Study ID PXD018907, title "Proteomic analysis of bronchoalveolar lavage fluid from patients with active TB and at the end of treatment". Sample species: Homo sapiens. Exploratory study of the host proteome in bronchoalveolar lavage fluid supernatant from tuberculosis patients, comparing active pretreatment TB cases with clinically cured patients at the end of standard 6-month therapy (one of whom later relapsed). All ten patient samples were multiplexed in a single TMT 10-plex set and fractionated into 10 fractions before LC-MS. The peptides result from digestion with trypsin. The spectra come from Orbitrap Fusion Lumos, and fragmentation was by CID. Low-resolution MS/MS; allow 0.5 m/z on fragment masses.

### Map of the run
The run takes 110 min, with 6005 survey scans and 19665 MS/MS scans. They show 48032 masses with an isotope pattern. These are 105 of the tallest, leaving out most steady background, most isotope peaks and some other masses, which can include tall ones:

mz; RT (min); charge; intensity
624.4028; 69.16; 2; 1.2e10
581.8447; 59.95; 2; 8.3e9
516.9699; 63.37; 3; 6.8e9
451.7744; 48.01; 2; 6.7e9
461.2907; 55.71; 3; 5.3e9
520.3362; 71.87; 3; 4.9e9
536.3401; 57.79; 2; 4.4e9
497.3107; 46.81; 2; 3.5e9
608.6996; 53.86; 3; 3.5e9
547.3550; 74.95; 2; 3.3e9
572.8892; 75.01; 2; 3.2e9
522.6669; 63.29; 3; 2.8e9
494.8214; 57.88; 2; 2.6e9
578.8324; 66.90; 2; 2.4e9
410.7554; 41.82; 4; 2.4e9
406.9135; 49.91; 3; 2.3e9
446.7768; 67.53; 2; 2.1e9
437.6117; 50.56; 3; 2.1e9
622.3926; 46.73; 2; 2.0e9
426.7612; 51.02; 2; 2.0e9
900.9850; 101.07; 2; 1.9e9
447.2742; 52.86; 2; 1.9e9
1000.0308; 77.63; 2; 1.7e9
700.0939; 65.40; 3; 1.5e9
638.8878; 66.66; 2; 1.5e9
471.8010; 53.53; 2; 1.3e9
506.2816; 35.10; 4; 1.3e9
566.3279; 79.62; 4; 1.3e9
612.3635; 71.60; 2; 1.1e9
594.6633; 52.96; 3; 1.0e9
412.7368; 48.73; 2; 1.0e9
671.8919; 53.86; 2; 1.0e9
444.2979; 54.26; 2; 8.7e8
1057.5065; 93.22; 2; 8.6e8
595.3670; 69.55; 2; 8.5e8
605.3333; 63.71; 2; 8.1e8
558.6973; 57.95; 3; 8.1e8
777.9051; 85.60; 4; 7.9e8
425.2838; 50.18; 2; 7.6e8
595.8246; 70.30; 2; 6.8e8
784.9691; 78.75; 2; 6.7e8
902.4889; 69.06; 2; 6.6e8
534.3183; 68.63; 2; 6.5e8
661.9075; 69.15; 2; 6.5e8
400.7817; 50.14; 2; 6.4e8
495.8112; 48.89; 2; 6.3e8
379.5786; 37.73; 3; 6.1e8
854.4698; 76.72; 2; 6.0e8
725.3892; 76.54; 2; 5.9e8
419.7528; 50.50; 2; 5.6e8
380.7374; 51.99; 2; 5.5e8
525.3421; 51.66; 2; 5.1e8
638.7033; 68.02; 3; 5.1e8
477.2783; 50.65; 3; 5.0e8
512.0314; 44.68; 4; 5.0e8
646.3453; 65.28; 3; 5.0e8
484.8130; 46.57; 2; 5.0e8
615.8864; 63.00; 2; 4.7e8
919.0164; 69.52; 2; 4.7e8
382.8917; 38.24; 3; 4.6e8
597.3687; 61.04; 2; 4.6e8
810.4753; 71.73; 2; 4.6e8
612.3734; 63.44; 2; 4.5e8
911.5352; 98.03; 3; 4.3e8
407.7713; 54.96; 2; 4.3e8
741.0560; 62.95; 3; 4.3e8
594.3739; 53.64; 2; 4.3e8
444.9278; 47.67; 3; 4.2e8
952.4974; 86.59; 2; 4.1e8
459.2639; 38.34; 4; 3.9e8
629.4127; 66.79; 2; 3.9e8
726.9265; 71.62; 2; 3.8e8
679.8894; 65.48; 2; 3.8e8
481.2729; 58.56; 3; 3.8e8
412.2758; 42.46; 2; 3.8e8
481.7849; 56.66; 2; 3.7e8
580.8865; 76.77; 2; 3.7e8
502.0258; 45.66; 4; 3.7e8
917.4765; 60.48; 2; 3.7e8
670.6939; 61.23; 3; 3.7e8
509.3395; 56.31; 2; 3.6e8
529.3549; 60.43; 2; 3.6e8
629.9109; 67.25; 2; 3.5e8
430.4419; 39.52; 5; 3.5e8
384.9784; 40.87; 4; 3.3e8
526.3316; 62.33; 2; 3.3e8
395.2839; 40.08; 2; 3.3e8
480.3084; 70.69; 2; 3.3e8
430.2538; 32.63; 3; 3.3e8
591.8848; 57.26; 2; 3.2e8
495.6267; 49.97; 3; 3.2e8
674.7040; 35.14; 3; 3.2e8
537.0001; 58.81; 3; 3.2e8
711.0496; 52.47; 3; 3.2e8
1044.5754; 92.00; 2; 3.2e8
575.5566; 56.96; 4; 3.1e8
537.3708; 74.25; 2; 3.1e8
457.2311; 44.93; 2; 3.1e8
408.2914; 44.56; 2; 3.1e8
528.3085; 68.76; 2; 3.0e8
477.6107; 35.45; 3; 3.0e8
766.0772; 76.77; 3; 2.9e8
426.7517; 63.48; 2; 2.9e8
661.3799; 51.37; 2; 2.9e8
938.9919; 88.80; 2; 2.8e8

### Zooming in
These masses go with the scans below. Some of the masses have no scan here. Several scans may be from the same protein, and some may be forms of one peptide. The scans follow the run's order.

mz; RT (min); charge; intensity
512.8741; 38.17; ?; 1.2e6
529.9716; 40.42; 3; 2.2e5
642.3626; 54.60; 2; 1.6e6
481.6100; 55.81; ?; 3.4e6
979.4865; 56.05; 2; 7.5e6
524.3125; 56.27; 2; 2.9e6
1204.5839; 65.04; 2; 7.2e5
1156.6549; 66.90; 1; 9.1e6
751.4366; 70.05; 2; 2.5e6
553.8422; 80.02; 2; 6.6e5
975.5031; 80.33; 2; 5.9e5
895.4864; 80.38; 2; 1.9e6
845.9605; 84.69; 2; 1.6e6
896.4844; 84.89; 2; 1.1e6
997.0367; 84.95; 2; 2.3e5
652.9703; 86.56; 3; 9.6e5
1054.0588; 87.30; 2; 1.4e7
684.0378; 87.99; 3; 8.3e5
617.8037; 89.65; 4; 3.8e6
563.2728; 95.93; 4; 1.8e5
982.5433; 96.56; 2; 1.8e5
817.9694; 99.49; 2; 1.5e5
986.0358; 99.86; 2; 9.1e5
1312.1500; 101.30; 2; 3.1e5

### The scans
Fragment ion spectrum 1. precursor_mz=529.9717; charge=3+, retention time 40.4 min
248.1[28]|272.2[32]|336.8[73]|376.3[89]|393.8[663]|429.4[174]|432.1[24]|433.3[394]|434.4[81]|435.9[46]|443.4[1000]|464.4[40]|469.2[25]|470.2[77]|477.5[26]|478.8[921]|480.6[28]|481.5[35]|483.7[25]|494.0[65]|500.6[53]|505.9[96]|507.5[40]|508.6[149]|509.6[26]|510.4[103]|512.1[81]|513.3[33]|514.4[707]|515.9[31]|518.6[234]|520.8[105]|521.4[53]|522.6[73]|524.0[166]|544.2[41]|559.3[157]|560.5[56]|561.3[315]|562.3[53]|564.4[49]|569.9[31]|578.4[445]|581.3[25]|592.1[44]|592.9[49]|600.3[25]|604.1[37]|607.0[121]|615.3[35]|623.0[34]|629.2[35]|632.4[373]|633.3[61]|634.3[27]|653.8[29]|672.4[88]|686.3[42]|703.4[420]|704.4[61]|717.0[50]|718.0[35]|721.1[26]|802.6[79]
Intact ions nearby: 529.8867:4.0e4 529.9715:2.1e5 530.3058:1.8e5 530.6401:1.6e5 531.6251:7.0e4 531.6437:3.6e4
Putative IDs:
* [TMT6plex]-SFAHNVAAQGK[TMT6plex] (99%)
Ions assigned:
443.4  b6(2+)
478.8  b7(2+)
514.4  b8(2+)
393.8  b5(2+)
578.4  b9(2+)
703.4  y5
433.3  y2
632.4  y4
561.3  y3
524.0  precursor-H2O(3+)
607.0  b10(2+)
376.3  y1
672.4  b4
434.4  y2+i
704.4  y5+i
633.3  y4+i
562.3  y3+i
615.3  y4-NH3

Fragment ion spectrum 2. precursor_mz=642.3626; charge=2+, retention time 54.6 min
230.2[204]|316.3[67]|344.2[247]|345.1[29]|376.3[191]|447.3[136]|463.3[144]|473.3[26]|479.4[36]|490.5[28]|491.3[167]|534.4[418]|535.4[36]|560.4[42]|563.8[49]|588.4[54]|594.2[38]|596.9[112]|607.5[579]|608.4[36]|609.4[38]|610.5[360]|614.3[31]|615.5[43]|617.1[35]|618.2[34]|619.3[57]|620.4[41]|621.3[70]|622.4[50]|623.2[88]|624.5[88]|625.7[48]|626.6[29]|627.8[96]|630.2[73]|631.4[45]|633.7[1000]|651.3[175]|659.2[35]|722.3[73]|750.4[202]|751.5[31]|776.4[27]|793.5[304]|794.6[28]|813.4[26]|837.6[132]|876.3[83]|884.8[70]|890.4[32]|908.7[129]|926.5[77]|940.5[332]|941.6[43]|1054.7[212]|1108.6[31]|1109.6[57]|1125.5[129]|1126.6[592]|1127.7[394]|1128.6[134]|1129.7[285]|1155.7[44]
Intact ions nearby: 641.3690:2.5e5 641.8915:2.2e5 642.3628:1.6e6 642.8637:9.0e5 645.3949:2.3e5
Putative IDs:
* [TMT6plex]-NFC[Carbamidomethyl]VSAK[TMT6plex] (99%)
Ions assigned:
633.7  precursor-H2O(2+)
534.4  y3
940.5  y6
793.5  y5
344.2  b1
750.4  b4
376.3  y1
651.3  b3
491.3  b2
463.3  a2
447.3  y2
623.2  a3
316.3  a1
941.6  y6+i
535.4  y3+i
890.4  b6-H2O
751.5  b4+i
794.6  y5+i
776.4  y5-NH3
473.3  b2-H2O

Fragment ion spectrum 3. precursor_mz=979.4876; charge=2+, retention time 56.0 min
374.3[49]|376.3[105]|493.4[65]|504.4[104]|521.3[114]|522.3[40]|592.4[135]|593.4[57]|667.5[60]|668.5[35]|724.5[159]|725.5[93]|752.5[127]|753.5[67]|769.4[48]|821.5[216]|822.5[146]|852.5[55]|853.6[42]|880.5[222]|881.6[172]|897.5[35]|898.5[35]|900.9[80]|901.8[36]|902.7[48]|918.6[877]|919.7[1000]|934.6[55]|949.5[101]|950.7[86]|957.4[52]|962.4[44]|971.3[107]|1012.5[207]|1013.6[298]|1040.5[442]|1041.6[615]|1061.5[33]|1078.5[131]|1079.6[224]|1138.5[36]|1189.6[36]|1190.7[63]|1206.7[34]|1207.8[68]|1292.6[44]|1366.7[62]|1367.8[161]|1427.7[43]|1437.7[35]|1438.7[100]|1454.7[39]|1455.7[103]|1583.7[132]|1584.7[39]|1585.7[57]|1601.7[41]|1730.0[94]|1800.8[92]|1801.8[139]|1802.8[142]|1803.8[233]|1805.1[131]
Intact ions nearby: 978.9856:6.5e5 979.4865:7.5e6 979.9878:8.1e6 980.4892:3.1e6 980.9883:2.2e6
Putative IDs:
* [TMT6plex]-GSFAC[Carbamidomethyl]QC[Carbamidomethyl]PPGYQK[TMT6plex] (99%)
Ions assigned:
918.6  y6
1040.5  b7
880.5  b6
821.5  y5
1012.5  a7
724.5  y4
822.5  y5+i
592.4  b4
1078.5  y7
752.5  b5
521.3  b3
376.3  y1
504.4  y2
725.5  y4+i
753.5  b5+i
493.4  a3
1366.7  y9
667.5  y3
593.4  b4+i
852.5  a6
374.3  b2
522.3  b3+i
1454.7  b11
1189.6  y8-NH3
1206.7  y8
1061.5  y7-NH3

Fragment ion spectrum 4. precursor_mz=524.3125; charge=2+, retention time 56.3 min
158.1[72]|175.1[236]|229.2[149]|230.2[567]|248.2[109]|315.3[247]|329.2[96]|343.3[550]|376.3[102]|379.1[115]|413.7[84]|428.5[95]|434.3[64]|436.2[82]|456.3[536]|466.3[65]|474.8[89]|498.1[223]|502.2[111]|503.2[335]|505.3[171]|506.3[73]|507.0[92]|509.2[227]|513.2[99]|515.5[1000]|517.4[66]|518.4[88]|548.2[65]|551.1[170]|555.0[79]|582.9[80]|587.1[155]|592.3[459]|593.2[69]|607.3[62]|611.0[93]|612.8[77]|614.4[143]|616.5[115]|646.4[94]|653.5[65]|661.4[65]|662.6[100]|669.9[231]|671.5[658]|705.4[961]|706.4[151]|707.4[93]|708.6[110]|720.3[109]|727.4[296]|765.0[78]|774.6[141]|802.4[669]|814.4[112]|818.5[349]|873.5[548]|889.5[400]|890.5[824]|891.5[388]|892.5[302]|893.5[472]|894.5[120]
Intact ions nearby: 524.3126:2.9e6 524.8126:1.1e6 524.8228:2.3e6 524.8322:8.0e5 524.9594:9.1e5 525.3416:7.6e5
Putative IDs:
* [TMT6plex]-LLGASMAR (95%)
Ions assigned:
515.5  precursor-H2O(2+)
705.4  y7
802.4  b6
671.5  b5
343.3  b1
873.5  b7
456.3  b2
592.3  y6
315.3  a1
175.1  y1
706.4  y7+i
229.2  y2-NH3
513.2  b3
158.1  y1-NH3
593.2  y6+i
653.5  b5-H2O

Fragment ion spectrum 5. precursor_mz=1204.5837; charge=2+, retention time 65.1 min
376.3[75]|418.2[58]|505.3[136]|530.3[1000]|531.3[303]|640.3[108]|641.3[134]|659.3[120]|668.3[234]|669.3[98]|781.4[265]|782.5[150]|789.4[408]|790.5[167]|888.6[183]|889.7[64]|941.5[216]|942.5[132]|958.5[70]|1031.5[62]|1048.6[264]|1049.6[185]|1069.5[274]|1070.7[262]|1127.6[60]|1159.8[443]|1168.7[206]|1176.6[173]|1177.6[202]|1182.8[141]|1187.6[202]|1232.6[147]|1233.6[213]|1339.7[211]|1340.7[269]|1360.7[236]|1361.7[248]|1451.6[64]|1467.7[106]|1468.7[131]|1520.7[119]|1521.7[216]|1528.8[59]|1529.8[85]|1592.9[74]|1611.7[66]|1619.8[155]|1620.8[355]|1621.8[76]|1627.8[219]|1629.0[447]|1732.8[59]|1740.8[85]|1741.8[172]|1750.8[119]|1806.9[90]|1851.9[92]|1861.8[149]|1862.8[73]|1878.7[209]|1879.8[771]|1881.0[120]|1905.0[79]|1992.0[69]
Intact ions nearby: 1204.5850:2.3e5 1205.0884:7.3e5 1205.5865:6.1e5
Putative IDs: unidentified

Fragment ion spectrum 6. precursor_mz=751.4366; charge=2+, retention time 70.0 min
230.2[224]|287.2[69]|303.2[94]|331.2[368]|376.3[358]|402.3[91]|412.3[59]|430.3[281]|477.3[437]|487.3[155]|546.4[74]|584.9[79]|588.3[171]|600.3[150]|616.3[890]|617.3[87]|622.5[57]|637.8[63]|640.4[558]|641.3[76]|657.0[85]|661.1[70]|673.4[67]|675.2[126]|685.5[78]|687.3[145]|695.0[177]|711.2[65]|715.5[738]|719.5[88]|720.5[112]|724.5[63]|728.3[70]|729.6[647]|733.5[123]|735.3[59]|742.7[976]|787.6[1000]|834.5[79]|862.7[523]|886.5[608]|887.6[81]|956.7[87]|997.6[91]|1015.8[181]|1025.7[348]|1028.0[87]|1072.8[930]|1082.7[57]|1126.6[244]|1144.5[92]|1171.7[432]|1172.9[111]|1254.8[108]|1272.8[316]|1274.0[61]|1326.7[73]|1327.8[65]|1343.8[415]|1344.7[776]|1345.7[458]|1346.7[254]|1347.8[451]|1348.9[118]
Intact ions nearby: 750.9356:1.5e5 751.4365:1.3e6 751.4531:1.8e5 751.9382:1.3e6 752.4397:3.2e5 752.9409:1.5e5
Putative IDs:
* [TMT6plex]-TVGEVFYTK[TMT6plex] (99%)
Ions assigned:
787.6  y4
742.7  precursor-H2O(2+)
616.3  b4
715.5  b5
886.5  y5
640.4  y3
862.7  b6
477.3  y2
1171.7  y8
331.2  b1
376.3  y1
1025.7  b7
430.3  b2
1126.6  b8
487.3  b3
1172.9  y8+i
303.2  a1
402.3  a2
997.6  y6-H2O or a7
617.3  b4+i
887.6  y5+i
834.5  a6
641.3  y3+i
412.3  b2-H2O
622.5  y3-H2O

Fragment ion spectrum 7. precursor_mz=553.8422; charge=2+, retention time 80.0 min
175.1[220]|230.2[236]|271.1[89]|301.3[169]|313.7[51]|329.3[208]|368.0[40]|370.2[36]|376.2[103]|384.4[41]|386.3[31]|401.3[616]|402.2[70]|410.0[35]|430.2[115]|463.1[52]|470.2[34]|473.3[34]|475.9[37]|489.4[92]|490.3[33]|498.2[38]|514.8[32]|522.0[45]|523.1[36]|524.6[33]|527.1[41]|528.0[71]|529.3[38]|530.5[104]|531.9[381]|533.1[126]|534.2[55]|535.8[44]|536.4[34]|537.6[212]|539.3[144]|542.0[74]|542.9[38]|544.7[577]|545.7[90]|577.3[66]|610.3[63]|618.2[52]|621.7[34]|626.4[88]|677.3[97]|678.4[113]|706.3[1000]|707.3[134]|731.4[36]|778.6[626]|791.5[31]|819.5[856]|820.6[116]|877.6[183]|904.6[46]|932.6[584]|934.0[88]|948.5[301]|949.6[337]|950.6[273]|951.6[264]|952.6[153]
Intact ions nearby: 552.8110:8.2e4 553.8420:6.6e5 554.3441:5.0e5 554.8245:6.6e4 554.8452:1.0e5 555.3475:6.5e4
Putative IDs:
* [TMT6plex]-VTFELLR (99%)
Ions assigned:
706.3  b4
819.5  b5
778.6  y6
401.3  y3
932.6  b6
544.7  precursor-H2O(2+)
175.1  y1
329.3  b1
301.3  a1
707.3  b4+i
820.6  b5+i
430.2  b2
678.4  a4
530.5  y4
677.3  y5
271.1  y2-NH3
577.3  b3
904.6  a6
384.4  y3-NH3
791.5  a5

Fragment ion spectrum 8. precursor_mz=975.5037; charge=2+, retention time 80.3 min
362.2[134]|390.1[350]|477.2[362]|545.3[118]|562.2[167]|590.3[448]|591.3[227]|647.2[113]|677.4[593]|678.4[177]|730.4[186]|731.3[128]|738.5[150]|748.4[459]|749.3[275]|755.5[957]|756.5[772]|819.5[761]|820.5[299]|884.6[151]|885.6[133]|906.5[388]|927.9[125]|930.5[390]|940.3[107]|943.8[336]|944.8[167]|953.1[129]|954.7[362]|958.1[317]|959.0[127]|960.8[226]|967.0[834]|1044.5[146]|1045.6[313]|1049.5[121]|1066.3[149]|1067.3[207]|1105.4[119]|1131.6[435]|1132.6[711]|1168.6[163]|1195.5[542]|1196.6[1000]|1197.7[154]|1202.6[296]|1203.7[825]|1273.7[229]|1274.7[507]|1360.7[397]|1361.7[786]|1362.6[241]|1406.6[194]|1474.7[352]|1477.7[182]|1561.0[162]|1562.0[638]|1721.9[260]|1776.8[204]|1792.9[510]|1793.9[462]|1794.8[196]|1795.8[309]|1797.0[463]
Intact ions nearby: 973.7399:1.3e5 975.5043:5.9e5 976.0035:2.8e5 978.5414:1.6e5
Putative IDs:
* [TMT6plex]-C[Carbamidomethyl]SLSAASC[Carbamidomethyl]EPLASVLR (99%)
Ions assigned:
755.5  y7
819.5  b6
677.4  b4
1195.5  b9
748.4  b5
590.3  b3
1131.6  y10
1360.7  y13
906.5  b7
477.2  b2
390.1  b1
820.5  b6+i
1202.6  y11
749.3  b5+i
1273.7  y12
591.3  b3+i
730.4  b5-H2O
678.4  b4+i
562.2  a3
1561.0  y15
884.6  y8
738.5  y7-NH3
1044.5  y9
362.2  a1
545.3  y5

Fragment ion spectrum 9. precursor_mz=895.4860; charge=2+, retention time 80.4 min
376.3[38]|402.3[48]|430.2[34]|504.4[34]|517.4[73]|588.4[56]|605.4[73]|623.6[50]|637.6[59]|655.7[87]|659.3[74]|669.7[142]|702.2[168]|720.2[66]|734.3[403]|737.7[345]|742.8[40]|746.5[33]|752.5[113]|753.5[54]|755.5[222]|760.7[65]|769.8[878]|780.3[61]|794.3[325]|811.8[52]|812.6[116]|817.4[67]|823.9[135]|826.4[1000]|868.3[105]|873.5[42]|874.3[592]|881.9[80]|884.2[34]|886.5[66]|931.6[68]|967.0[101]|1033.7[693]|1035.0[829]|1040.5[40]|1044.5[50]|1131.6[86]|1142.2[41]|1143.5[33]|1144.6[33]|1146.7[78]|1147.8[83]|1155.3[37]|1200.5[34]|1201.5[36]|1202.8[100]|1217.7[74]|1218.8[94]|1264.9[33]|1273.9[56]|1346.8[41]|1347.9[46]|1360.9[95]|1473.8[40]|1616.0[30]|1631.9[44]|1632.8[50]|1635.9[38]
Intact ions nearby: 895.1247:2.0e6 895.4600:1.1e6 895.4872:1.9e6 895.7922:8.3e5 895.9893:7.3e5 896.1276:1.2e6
Relative to scan 8, this peptide measures about 160.04 Da lighter. Shared peaks include scan 8's y7, y9, y10, y11, y12 and y13. Moved by the same mass: that scan's b3 to 430.2 (b2 here), b4 to 517.4 (b3 here), b5 to 588.4 (b4 here), b6 to 659.3 (b5 here), b7 to 746.5 (b6 here).
Putative IDs:
* [TMT6plex]-SLSAASC[Carbamidomethyl]EPLASVLR (99%)
Ions assigned:
737.7  y14(2+)
755.5  y7
1202.8  y11
1360.9  y13
1131.6  y10
1217.7  a10
659.3  b5
517.4  b3
637.6  y12(2+)
588.4  b4
1273.9  y12
1044.5  y9
402.3  a2
1473.8  y14
430.2  b2
746.5  b6
1616.0  b14

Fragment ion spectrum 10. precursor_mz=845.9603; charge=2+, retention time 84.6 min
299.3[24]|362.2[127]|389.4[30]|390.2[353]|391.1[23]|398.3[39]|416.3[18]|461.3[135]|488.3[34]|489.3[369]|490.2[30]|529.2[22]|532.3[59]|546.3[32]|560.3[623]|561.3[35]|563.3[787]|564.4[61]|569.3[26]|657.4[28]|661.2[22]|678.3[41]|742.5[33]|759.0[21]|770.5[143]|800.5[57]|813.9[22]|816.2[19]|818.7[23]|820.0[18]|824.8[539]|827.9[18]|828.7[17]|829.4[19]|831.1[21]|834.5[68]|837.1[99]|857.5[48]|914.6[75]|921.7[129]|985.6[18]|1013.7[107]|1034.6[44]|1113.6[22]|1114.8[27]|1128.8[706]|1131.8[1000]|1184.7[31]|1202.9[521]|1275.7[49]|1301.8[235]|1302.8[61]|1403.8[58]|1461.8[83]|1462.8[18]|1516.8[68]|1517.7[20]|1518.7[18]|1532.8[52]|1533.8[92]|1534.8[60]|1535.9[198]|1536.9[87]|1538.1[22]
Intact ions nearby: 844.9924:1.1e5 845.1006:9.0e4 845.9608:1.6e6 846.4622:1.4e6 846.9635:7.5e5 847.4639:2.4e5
Putative IDs:
* [TMT6plex]-C[Carbamidomethyl]VAPLSGVDFQLR (99%)
Ions assigned:
1131.8  y10
563.3  y4
1128.8  b9
560.3  b3
1202.9  y11
489.3  b2
390.2  b1
1301.8  y12
770.5  b5
461.3  a2
921.7  y8
362.2  a1
1013.7  b8
837.1  precursor-H2O(2+)
914.6  b7
834.5  y7
1516.8  b12
564.4  y4+i
1302.8  y12+i
532.3  a3
1403.8  b11
1275.7  b10
857.5  b6
1034.6  y9
678.3  y5
398.3  y3-H2O
561.3  b3+i
742.5  a5
546.3  y4-NH3
1184.7  y11-H2O
490.2  b2+i
389.4  y6(2+)
657.4  b4
1114.8  y10-NH3
391.1  b1+i
1113.6  y10-H2O
1517.7  b12+i
416.3  y3

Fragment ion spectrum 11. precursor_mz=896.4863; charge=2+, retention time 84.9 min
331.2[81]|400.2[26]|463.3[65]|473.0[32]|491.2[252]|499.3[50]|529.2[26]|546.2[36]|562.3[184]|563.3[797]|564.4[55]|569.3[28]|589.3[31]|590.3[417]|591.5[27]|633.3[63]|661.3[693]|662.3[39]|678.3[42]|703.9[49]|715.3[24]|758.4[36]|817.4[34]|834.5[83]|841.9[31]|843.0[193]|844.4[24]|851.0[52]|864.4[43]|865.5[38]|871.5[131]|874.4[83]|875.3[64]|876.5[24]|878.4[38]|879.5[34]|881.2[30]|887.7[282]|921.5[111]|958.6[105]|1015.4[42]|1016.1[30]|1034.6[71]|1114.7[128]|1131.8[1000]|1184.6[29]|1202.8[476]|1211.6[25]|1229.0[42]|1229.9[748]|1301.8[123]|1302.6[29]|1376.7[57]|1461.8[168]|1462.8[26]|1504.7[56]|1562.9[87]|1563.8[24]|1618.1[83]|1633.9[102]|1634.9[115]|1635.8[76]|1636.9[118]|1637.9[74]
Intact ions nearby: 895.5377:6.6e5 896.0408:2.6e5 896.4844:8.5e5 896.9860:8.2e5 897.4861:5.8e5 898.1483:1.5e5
Relative to scan 10, this peptide measures about 101.05 Da heavier. Shared peaks include scan 10's y4, y5, y7, y8, y9, y10, y11 and y12. Moved by the same mass: scan 10's b1 to 491.2 (b2 here), b2 to 590.3 (b3 here), b3 to 661.3 (b4 here), b4 to 758.4 (b5 here), b5 to 871.5 (b6 here).
Putative IDs:
* [TMT6plex]-TC[Carbamidomethyl]VAPLSGVDFQLR (99%)
Ions assigned:
1131.8  y10
563.3  y4
1229.9  b10
661.3  b4
1202.8  y11
590.3  b3
887.7  precursor-H2O(2+)
491.2  b2
562.3  a3
1461.8  y13
871.5  b6
1114.7  b9
1301.8  y12
921.5  y8
958.6  b7
834.5  y7
1618.1  b13
331.2  b1
1034.6  y9
463.3  a2
633.3  a4
1376.7  b11
1504.7  b12
564.4  y4+i
678.3  y5
662.3  b4+i
758.4  b5
817.4  y7-NH3
1184.6  y11-H2O
1302.6  y12+i
591.5  b3+i
1462.8  y13+i
1211.6  b10-H2O

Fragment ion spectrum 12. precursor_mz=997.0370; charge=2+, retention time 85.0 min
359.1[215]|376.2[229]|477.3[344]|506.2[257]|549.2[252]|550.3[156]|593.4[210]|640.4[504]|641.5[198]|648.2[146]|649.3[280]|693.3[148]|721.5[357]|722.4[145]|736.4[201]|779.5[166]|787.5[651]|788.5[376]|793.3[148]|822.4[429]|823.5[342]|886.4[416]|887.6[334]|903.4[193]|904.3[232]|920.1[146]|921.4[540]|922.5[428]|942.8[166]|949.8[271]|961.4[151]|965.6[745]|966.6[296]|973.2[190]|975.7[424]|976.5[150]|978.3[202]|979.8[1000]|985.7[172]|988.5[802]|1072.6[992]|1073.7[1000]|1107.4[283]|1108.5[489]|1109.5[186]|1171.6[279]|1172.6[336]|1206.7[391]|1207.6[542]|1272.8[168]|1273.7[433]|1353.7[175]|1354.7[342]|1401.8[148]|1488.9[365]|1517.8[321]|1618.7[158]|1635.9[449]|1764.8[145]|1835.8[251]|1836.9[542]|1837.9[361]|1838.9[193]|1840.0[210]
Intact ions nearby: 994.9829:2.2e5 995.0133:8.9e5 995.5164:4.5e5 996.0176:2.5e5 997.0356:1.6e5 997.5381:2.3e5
Against scan 6, this peptide measures about 491.20 Da heavier. The peaks in common include that scan's y1, y2, y3, y4, y5 and y8. Shifted by that mass: scan 6's b1 to 822.4 (b5 here), b2 to 921.4 (b6 here), b3 to 978.3 (b7 here), b4 to 1107.4 (b8 here), b5 to 1206.7 (b9 here).
Putative IDs:
* [TMT6plex]-EFSQTVGEVFYTK[TMT6plex] (99%)
Ions assigned:
1072.6  y7
787.5  y4
921.4  b6
640.4  y3
822.4  b5
886.4  y5
1206.7  b9
788.5  y4+i
721.5  b4
477.3  y2
1107.4  b8
1171.6  y8
506.2  b2
376.2  y1
359.1  b1
593.4  b3
978.3  b7
641.5  y3+i
903.4  b6-H2O
1353.7  b10
1272.8  y9
961.4  b7-NH3
693.3  a4
722.4  b4+i

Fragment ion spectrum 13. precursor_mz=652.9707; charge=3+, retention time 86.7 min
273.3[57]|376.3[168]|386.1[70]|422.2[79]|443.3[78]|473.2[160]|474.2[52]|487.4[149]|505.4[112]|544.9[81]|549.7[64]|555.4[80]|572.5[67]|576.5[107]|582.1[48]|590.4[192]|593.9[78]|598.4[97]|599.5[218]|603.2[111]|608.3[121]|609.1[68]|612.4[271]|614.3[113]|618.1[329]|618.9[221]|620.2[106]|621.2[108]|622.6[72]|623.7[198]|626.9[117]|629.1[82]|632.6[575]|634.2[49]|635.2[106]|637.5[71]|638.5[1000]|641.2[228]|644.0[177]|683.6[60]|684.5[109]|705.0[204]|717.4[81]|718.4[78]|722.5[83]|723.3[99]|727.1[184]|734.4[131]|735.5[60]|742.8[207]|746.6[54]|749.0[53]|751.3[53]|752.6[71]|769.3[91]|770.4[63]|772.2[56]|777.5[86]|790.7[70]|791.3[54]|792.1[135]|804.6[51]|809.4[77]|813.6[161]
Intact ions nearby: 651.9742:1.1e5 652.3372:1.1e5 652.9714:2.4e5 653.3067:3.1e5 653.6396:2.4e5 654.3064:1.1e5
Putative IDs: unidentified

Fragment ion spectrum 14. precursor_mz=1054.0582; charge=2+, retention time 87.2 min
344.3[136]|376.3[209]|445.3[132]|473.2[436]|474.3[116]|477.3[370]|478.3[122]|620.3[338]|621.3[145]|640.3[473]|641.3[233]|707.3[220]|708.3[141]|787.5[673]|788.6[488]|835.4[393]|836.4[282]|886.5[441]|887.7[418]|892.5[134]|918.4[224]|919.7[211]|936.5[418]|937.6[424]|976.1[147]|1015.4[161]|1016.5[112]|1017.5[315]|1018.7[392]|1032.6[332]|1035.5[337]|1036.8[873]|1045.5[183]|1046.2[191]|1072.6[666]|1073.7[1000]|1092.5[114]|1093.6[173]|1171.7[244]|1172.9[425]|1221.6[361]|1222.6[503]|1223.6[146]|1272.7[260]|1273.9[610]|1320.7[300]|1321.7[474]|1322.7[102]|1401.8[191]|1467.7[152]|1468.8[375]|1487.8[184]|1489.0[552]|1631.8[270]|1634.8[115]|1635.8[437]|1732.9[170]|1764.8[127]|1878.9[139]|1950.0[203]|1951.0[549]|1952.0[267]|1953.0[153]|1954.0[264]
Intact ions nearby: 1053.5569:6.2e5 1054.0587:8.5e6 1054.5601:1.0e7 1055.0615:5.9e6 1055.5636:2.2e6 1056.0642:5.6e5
Compared with scan 12, this peptide measures about 114.04 Da heavier. Recurring here: scan 12's y1, y2, y3, y4, y5, y7, y8 and y9. Shifted by that mass: scan 12's b1 to 473.2 (b2 here), b2 to 620.3 (b3 here), b3 to 707.3 (b4 here), b4 to 835.4 (b5 here), b5 to 936.5 (b6 here).
Putative IDs:
* [TMT6plex]-NEFSQTVGEVFYTK[TMT6plex] (99%)
Ions assigned:
787.5  y4
1072.6  y7
640.3  y3
886.5  y5
473.2  b2
936.5  b6
835.4  b5
477.3  y2
1221.6  b9
620.3  b3
1035.5  b7
1017.5  b7-H2O
1320.7  b10
1272.7  y9
1171.7  y8
641.3  y3+i
918.4  b6-H2O
707.3  b4
376.3  y1
1487.8  y11
1467.7  b11
621.3  b3+i
344.3  b1
445.3  a2
478.3  y2+i
474.3  b2+i
1634.8  y12
1092.5  b8

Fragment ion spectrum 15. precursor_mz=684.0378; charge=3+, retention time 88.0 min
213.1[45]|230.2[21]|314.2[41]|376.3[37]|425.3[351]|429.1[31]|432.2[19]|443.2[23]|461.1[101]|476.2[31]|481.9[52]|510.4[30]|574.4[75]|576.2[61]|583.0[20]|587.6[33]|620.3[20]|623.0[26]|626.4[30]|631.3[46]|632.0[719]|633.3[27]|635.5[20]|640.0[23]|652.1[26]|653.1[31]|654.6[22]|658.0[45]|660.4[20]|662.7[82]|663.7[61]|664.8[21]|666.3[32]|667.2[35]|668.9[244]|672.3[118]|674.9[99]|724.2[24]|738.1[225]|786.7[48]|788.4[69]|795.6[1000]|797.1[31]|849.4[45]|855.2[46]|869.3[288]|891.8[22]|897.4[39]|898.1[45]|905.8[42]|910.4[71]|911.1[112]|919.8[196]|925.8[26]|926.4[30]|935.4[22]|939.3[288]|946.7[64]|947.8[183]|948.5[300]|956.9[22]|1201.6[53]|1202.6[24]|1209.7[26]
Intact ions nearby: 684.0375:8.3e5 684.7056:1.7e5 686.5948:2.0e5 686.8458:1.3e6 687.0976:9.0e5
Putative IDs:
* [TMT6plex]-K[TMT6plex]FDLGQDVIDFTGH (99%)
Ions assigned:
795.6  b10(2+)
632.0  b7(2+)
425.3  b3(2+)
948.5  b13(2+)
869.3  b11(2+)
738.1  b9(2+)
919.8  b12(2+)
672.3  b8-H2O(2+) or y6-NH3
461.1  y4
788.4  y7
576.2  y5
1201.6  y11
849.4  b3
213.1  y2
314.2  y3
587.6  b1
1202.6  y11+i

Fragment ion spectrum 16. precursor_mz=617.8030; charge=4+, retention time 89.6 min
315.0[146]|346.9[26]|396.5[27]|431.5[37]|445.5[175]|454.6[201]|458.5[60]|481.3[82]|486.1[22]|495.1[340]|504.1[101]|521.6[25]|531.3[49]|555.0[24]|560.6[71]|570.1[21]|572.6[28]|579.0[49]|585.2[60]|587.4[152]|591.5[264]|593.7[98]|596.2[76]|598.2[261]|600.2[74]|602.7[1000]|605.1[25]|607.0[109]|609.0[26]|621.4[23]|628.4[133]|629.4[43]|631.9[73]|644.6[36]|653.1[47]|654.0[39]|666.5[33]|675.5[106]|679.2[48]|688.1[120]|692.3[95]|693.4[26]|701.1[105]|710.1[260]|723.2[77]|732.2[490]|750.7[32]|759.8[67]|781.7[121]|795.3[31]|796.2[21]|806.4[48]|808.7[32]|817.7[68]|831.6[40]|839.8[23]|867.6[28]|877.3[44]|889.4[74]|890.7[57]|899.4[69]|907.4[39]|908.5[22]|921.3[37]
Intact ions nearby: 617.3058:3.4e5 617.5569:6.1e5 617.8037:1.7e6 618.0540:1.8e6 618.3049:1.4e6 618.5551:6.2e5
Putative IDs: not identified

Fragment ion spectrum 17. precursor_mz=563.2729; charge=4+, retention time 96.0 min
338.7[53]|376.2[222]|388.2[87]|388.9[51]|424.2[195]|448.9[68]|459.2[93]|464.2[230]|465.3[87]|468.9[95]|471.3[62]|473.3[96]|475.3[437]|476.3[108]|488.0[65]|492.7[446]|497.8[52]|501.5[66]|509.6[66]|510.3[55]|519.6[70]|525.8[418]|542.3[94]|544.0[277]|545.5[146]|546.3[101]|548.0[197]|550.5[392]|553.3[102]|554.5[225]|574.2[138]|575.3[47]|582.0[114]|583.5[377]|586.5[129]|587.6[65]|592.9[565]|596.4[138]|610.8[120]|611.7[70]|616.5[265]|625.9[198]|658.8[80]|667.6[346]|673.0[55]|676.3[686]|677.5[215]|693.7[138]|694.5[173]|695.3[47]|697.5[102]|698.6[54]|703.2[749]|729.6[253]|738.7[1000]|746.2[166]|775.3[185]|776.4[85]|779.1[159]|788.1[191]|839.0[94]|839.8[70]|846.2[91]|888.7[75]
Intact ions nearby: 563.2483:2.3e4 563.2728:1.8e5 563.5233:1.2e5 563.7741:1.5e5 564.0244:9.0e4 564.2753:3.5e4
Putative IDs:
* [TMT6plex]-AYPDVAALSDGYWVVSNR with a calcium ion in place of two protons (+37.947 Da) (unlocalised) (90%)
Ions assigned:
738.7  y13(2+)
703.2  y12(2+)
676.3  b4
475.3  y4
550.5  b9-H2O(2+)
667.6  y11(2+)
464.2  b2
376.2  y3
677.5  b4+i
788.1  y14(2+)
574.2  y5
610.8  y10(2+)
476.3  y4+i
839.0  b13(2+)
465.3  b2+i
575.3  y5+i

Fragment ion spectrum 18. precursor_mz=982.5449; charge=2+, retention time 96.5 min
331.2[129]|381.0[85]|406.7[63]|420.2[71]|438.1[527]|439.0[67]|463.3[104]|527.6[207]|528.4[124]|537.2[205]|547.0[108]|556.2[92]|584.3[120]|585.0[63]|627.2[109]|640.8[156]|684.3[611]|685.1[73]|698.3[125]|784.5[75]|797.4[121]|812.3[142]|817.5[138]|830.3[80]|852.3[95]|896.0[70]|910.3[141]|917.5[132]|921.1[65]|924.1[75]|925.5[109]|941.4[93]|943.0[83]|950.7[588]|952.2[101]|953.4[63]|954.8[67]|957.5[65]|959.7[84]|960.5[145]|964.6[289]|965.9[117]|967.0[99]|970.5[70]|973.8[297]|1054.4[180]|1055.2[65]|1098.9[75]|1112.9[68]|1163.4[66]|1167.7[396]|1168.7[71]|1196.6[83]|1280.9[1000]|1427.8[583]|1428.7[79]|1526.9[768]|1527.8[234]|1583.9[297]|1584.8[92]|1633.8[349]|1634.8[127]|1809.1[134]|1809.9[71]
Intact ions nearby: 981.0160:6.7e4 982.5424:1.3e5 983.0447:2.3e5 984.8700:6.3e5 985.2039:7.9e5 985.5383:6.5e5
Putative IDs:
* [TMT6plex]-TPGAAANLELIFVGPQH (99%)
Ions assigned:
1280.9  b11
1526.9  b13
684.3  y6
1427.8  b12
438.1  y4
1167.7  b10
1633.8  y16
1583.9  b14
973.8  precursor-H2O(2+)
1527.8  b13+i
537.2  y5
1054.4  b9
812.3  b7
910.3  y8
817.5  y16(2+)
1809.1  b16
331.2  b1
1634.8  y16+i
698.3  b6
797.4  y7
627.2  b5
925.5  b8
1584.8  b14+i
556.2  b4
381.0  y3
1428.7  b12+i
784.5  a7
685.1  y6+i
420.2  y4-H2O
1168.7  b10+i
439.0  y4+i

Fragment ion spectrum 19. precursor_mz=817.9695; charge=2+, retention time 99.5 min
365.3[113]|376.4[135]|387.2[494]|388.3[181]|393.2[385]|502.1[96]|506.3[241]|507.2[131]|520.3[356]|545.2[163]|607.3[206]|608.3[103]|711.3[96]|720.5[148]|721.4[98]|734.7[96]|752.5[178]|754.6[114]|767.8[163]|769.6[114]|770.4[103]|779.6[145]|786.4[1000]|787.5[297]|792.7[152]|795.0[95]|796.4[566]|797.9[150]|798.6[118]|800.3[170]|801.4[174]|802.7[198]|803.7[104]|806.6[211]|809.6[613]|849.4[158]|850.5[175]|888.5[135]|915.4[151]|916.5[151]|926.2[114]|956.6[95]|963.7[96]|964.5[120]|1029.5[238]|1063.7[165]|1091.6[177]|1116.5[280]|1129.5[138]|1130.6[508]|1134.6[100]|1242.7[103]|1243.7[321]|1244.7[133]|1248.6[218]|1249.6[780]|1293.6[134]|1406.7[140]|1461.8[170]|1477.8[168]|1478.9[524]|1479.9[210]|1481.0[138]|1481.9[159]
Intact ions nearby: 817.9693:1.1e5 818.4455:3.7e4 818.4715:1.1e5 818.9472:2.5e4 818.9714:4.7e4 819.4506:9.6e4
Putative IDs:
* [TMT6plex]-YLTLENVADLVR (99%)
Ions assigned:
786.4  y7
387.2  y3
393.2  b1
787.5  y7+i
506.3  b2
1248.6  b9
607.3  b3
388.3  y3+i
849.4  b5
915.4  y8
720.5  b4
1129.5  y10
365.3  a1
608.3  b3+i
1242.7  y11

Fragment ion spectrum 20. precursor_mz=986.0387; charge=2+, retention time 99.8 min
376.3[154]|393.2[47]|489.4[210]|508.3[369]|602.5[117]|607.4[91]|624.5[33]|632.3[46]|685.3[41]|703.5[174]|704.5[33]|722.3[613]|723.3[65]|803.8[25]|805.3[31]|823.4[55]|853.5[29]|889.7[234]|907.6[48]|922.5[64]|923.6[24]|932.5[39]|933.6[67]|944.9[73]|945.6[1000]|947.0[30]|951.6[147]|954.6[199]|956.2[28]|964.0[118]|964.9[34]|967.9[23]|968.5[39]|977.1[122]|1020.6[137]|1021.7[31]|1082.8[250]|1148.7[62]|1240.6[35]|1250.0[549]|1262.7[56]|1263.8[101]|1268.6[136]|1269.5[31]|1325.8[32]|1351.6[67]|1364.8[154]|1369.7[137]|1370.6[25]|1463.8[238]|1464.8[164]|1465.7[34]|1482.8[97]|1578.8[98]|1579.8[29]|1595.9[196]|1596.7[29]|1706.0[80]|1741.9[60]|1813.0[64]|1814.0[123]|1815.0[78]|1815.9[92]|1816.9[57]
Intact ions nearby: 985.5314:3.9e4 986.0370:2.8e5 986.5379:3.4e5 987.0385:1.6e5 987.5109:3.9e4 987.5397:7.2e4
Putative IDs:
* [TMT6plex]-YDVDTQMWTILK[TMT6plex] (99%)
Ions assigned:
722.3  b4
1250.0  y8
508.3  b2
1463.8  y10
889.7  y5
489.4  y2
1595.9  b11
703.5  y4
1464.8  y10+i
376.3  y1
1364.8  y9
951.6  b6
1369.7  b9
1020.6  y6
1268.6  b8
977.1  precursor-H2O(2+)
602.5  y3
1578.8  y11 or b11-NH3
1482.8  b10
607.4  b3
1351.6  b9-H2O
933.6  b6-H2O
723.3  b4+i
1148.7  y7
823.4  b5
393.2  b1
1240.6  a8
1269.5  b8+i
1021.7  y6+i
805.3  b5-H2O
1596.7  b11+i
1370.6  b9+i

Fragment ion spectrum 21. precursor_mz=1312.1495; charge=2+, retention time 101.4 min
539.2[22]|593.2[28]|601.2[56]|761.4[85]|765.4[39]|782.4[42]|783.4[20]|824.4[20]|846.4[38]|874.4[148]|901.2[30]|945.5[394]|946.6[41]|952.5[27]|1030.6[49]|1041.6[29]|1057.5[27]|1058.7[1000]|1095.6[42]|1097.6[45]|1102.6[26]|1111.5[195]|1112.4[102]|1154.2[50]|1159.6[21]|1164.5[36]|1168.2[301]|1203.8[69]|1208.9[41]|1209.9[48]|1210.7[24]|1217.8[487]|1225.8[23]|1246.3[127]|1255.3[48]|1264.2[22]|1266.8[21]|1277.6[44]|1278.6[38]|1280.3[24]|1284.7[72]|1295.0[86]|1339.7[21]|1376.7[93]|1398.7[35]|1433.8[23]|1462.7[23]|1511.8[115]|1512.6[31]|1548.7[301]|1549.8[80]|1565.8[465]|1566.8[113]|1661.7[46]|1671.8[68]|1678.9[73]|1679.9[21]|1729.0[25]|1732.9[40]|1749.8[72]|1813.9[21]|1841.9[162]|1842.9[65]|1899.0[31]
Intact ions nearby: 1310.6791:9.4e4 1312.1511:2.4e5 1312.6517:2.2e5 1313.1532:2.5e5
Putative IDs:
* [TMT6plex]-NQEC[Carbamidomethyl]IALPENIC[Carbamidomethyl]GIGWHLVGN (99%)
Ions assigned:
1058.7  b7
1217.8  b19(2+)
1565.8  y14
945.5  b6
1168.2  b18(2+)
1548.7  y14-NH3
1111.5  b17(2+)
1841.9  b14
874.4  b5
1246.3  b20(2+)
1511.8  b11
1566.8  y14+i
761.4  b4
1549.8  y14-NH3+i
1678.9  y15
1284.7  b9
1749.8  y16
1671.8  b12
1842.9  b14+i
601.2  b3
1030.6  a7
1095.6  y10-NH3
782.4  y7
946.6  b6+i
1732.9  y16-NH3
765.4  y7-NH3
846.4  a5
1398.7  b10
1512.6  b11+i
1899.0  b15
1041.6  b7-NH3
952.5  y9
1729.0  b13
539.2  y5
1339.7  y12
1679.9  y15+i
1266.8  b9-H2O
1813.9  a14

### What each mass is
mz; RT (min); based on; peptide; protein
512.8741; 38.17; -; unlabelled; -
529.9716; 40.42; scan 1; [TMT6plex]-SFAHNVAAQGK[TMT6plex]; GDI2
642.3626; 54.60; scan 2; [TMT6plex]-NFC[Carbamidomethyl]VSAK[TMT6plex]; SLC44A4
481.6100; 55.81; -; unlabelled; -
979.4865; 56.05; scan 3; [TMT6plex]-GSFAC[Carbamidomethyl]QC[Carbamidomethyl]PPGYQK[TMT6plex]; EFEMP1
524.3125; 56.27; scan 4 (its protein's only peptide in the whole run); [TMT6plex]-LLGASMAR; GALNTL6 (rests on one peptide)
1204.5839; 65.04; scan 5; unlabelled; -
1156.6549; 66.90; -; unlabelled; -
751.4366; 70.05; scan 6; [TMT6plex]-TVGEVFYTK[TMT6plex]; SLC44A4
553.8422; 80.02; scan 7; [TMT6plex]-VTFELLR; A1BG
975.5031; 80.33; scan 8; [TMT6plex]-C[Carbamidomethyl]SLSAASC[Carbamidomethyl]EPLASVLR; RNH1
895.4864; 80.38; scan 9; [TMT6plex]-SLSAASC[Carbamidomethyl]EPLASVLR; RNH1
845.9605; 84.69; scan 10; [TMT6plex]-C[Carbamidomethyl]VAPLSGVDFQLR; A1BG
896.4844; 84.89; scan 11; [TMT6plex]-TC[Carbamidomethyl]VAPLSGVDFQLR; A1BG
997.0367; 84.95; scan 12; [TMT6plex]-EFSQTVGEVFYTK[TMT6plex]; SLC44A4
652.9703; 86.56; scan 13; unlabelled; -
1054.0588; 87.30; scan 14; [TMT6plex]-NEFSQTVGEVFYTK[TMT6plex]; SLC44A4
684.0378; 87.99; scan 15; [TMT6plex]-K[TMT6plex]FDLGQDVIDFTGH; GDI2 (or a close relative)
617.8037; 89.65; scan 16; unlabelled; -
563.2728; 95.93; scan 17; [TMT6plex]-AYPDVAALSDGYWVVSNR + a calcium ion in place of two protons (+37.947 Da) (site open); TPP1
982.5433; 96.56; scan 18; [TMT6plex]-TPGAAANLELIFVGPQH; A1BG
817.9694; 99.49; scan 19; [TMT6plex]-YLTLENVADLVR; TPP1
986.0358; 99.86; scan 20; [TMT6plex]-YDVDTQMWTILK[TMT6plex]; ATRN
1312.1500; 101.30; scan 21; [TMT6plex]-NQEC[Carbamidomethyl]IALPENIC[Carbamidomethyl]GIGWHLVGN; ATRN

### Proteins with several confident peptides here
- Scans 1 and 15: 2 peptides of Rab GDP dissociation inhibitor beta (GDI2, P50395). These scans cover residues 174-187 and 338-348 of its 445 residues. 1 of the peptides could also come from a close relative.
- Scans 2, 6, 12 and 14: 4 peptides of Choline transporter-like protein 4 (SLC44A4, Q53GD3). These scans cover residues 130-143 and 569-575 of its 710 residues.
- Scans 7, 10, 11 and 18: 4 peptides of Alpha-1B-glycoprotein (A1BG, P04217). These scans cover residues 231-244, 430-436 and 448-464 of its 495 residues.
- Scans 8 and 9: 2 peptides of Ribonuclease inhibitor (RNH1, P13489). These scans cover residues 152-167 of its 461 residues.
- Scans 17 and 19: 2 peptides of Tripeptidyl-peptidase 1 (TPP1, O14773). These scans cover residues 79-90 and 448-465 of its 563 residues.
- Scans 20 and 21: 2 peptides of Attractin (ATRN, O75882). These scans cover residues 537-548 and 777-797 of its 1429 residues.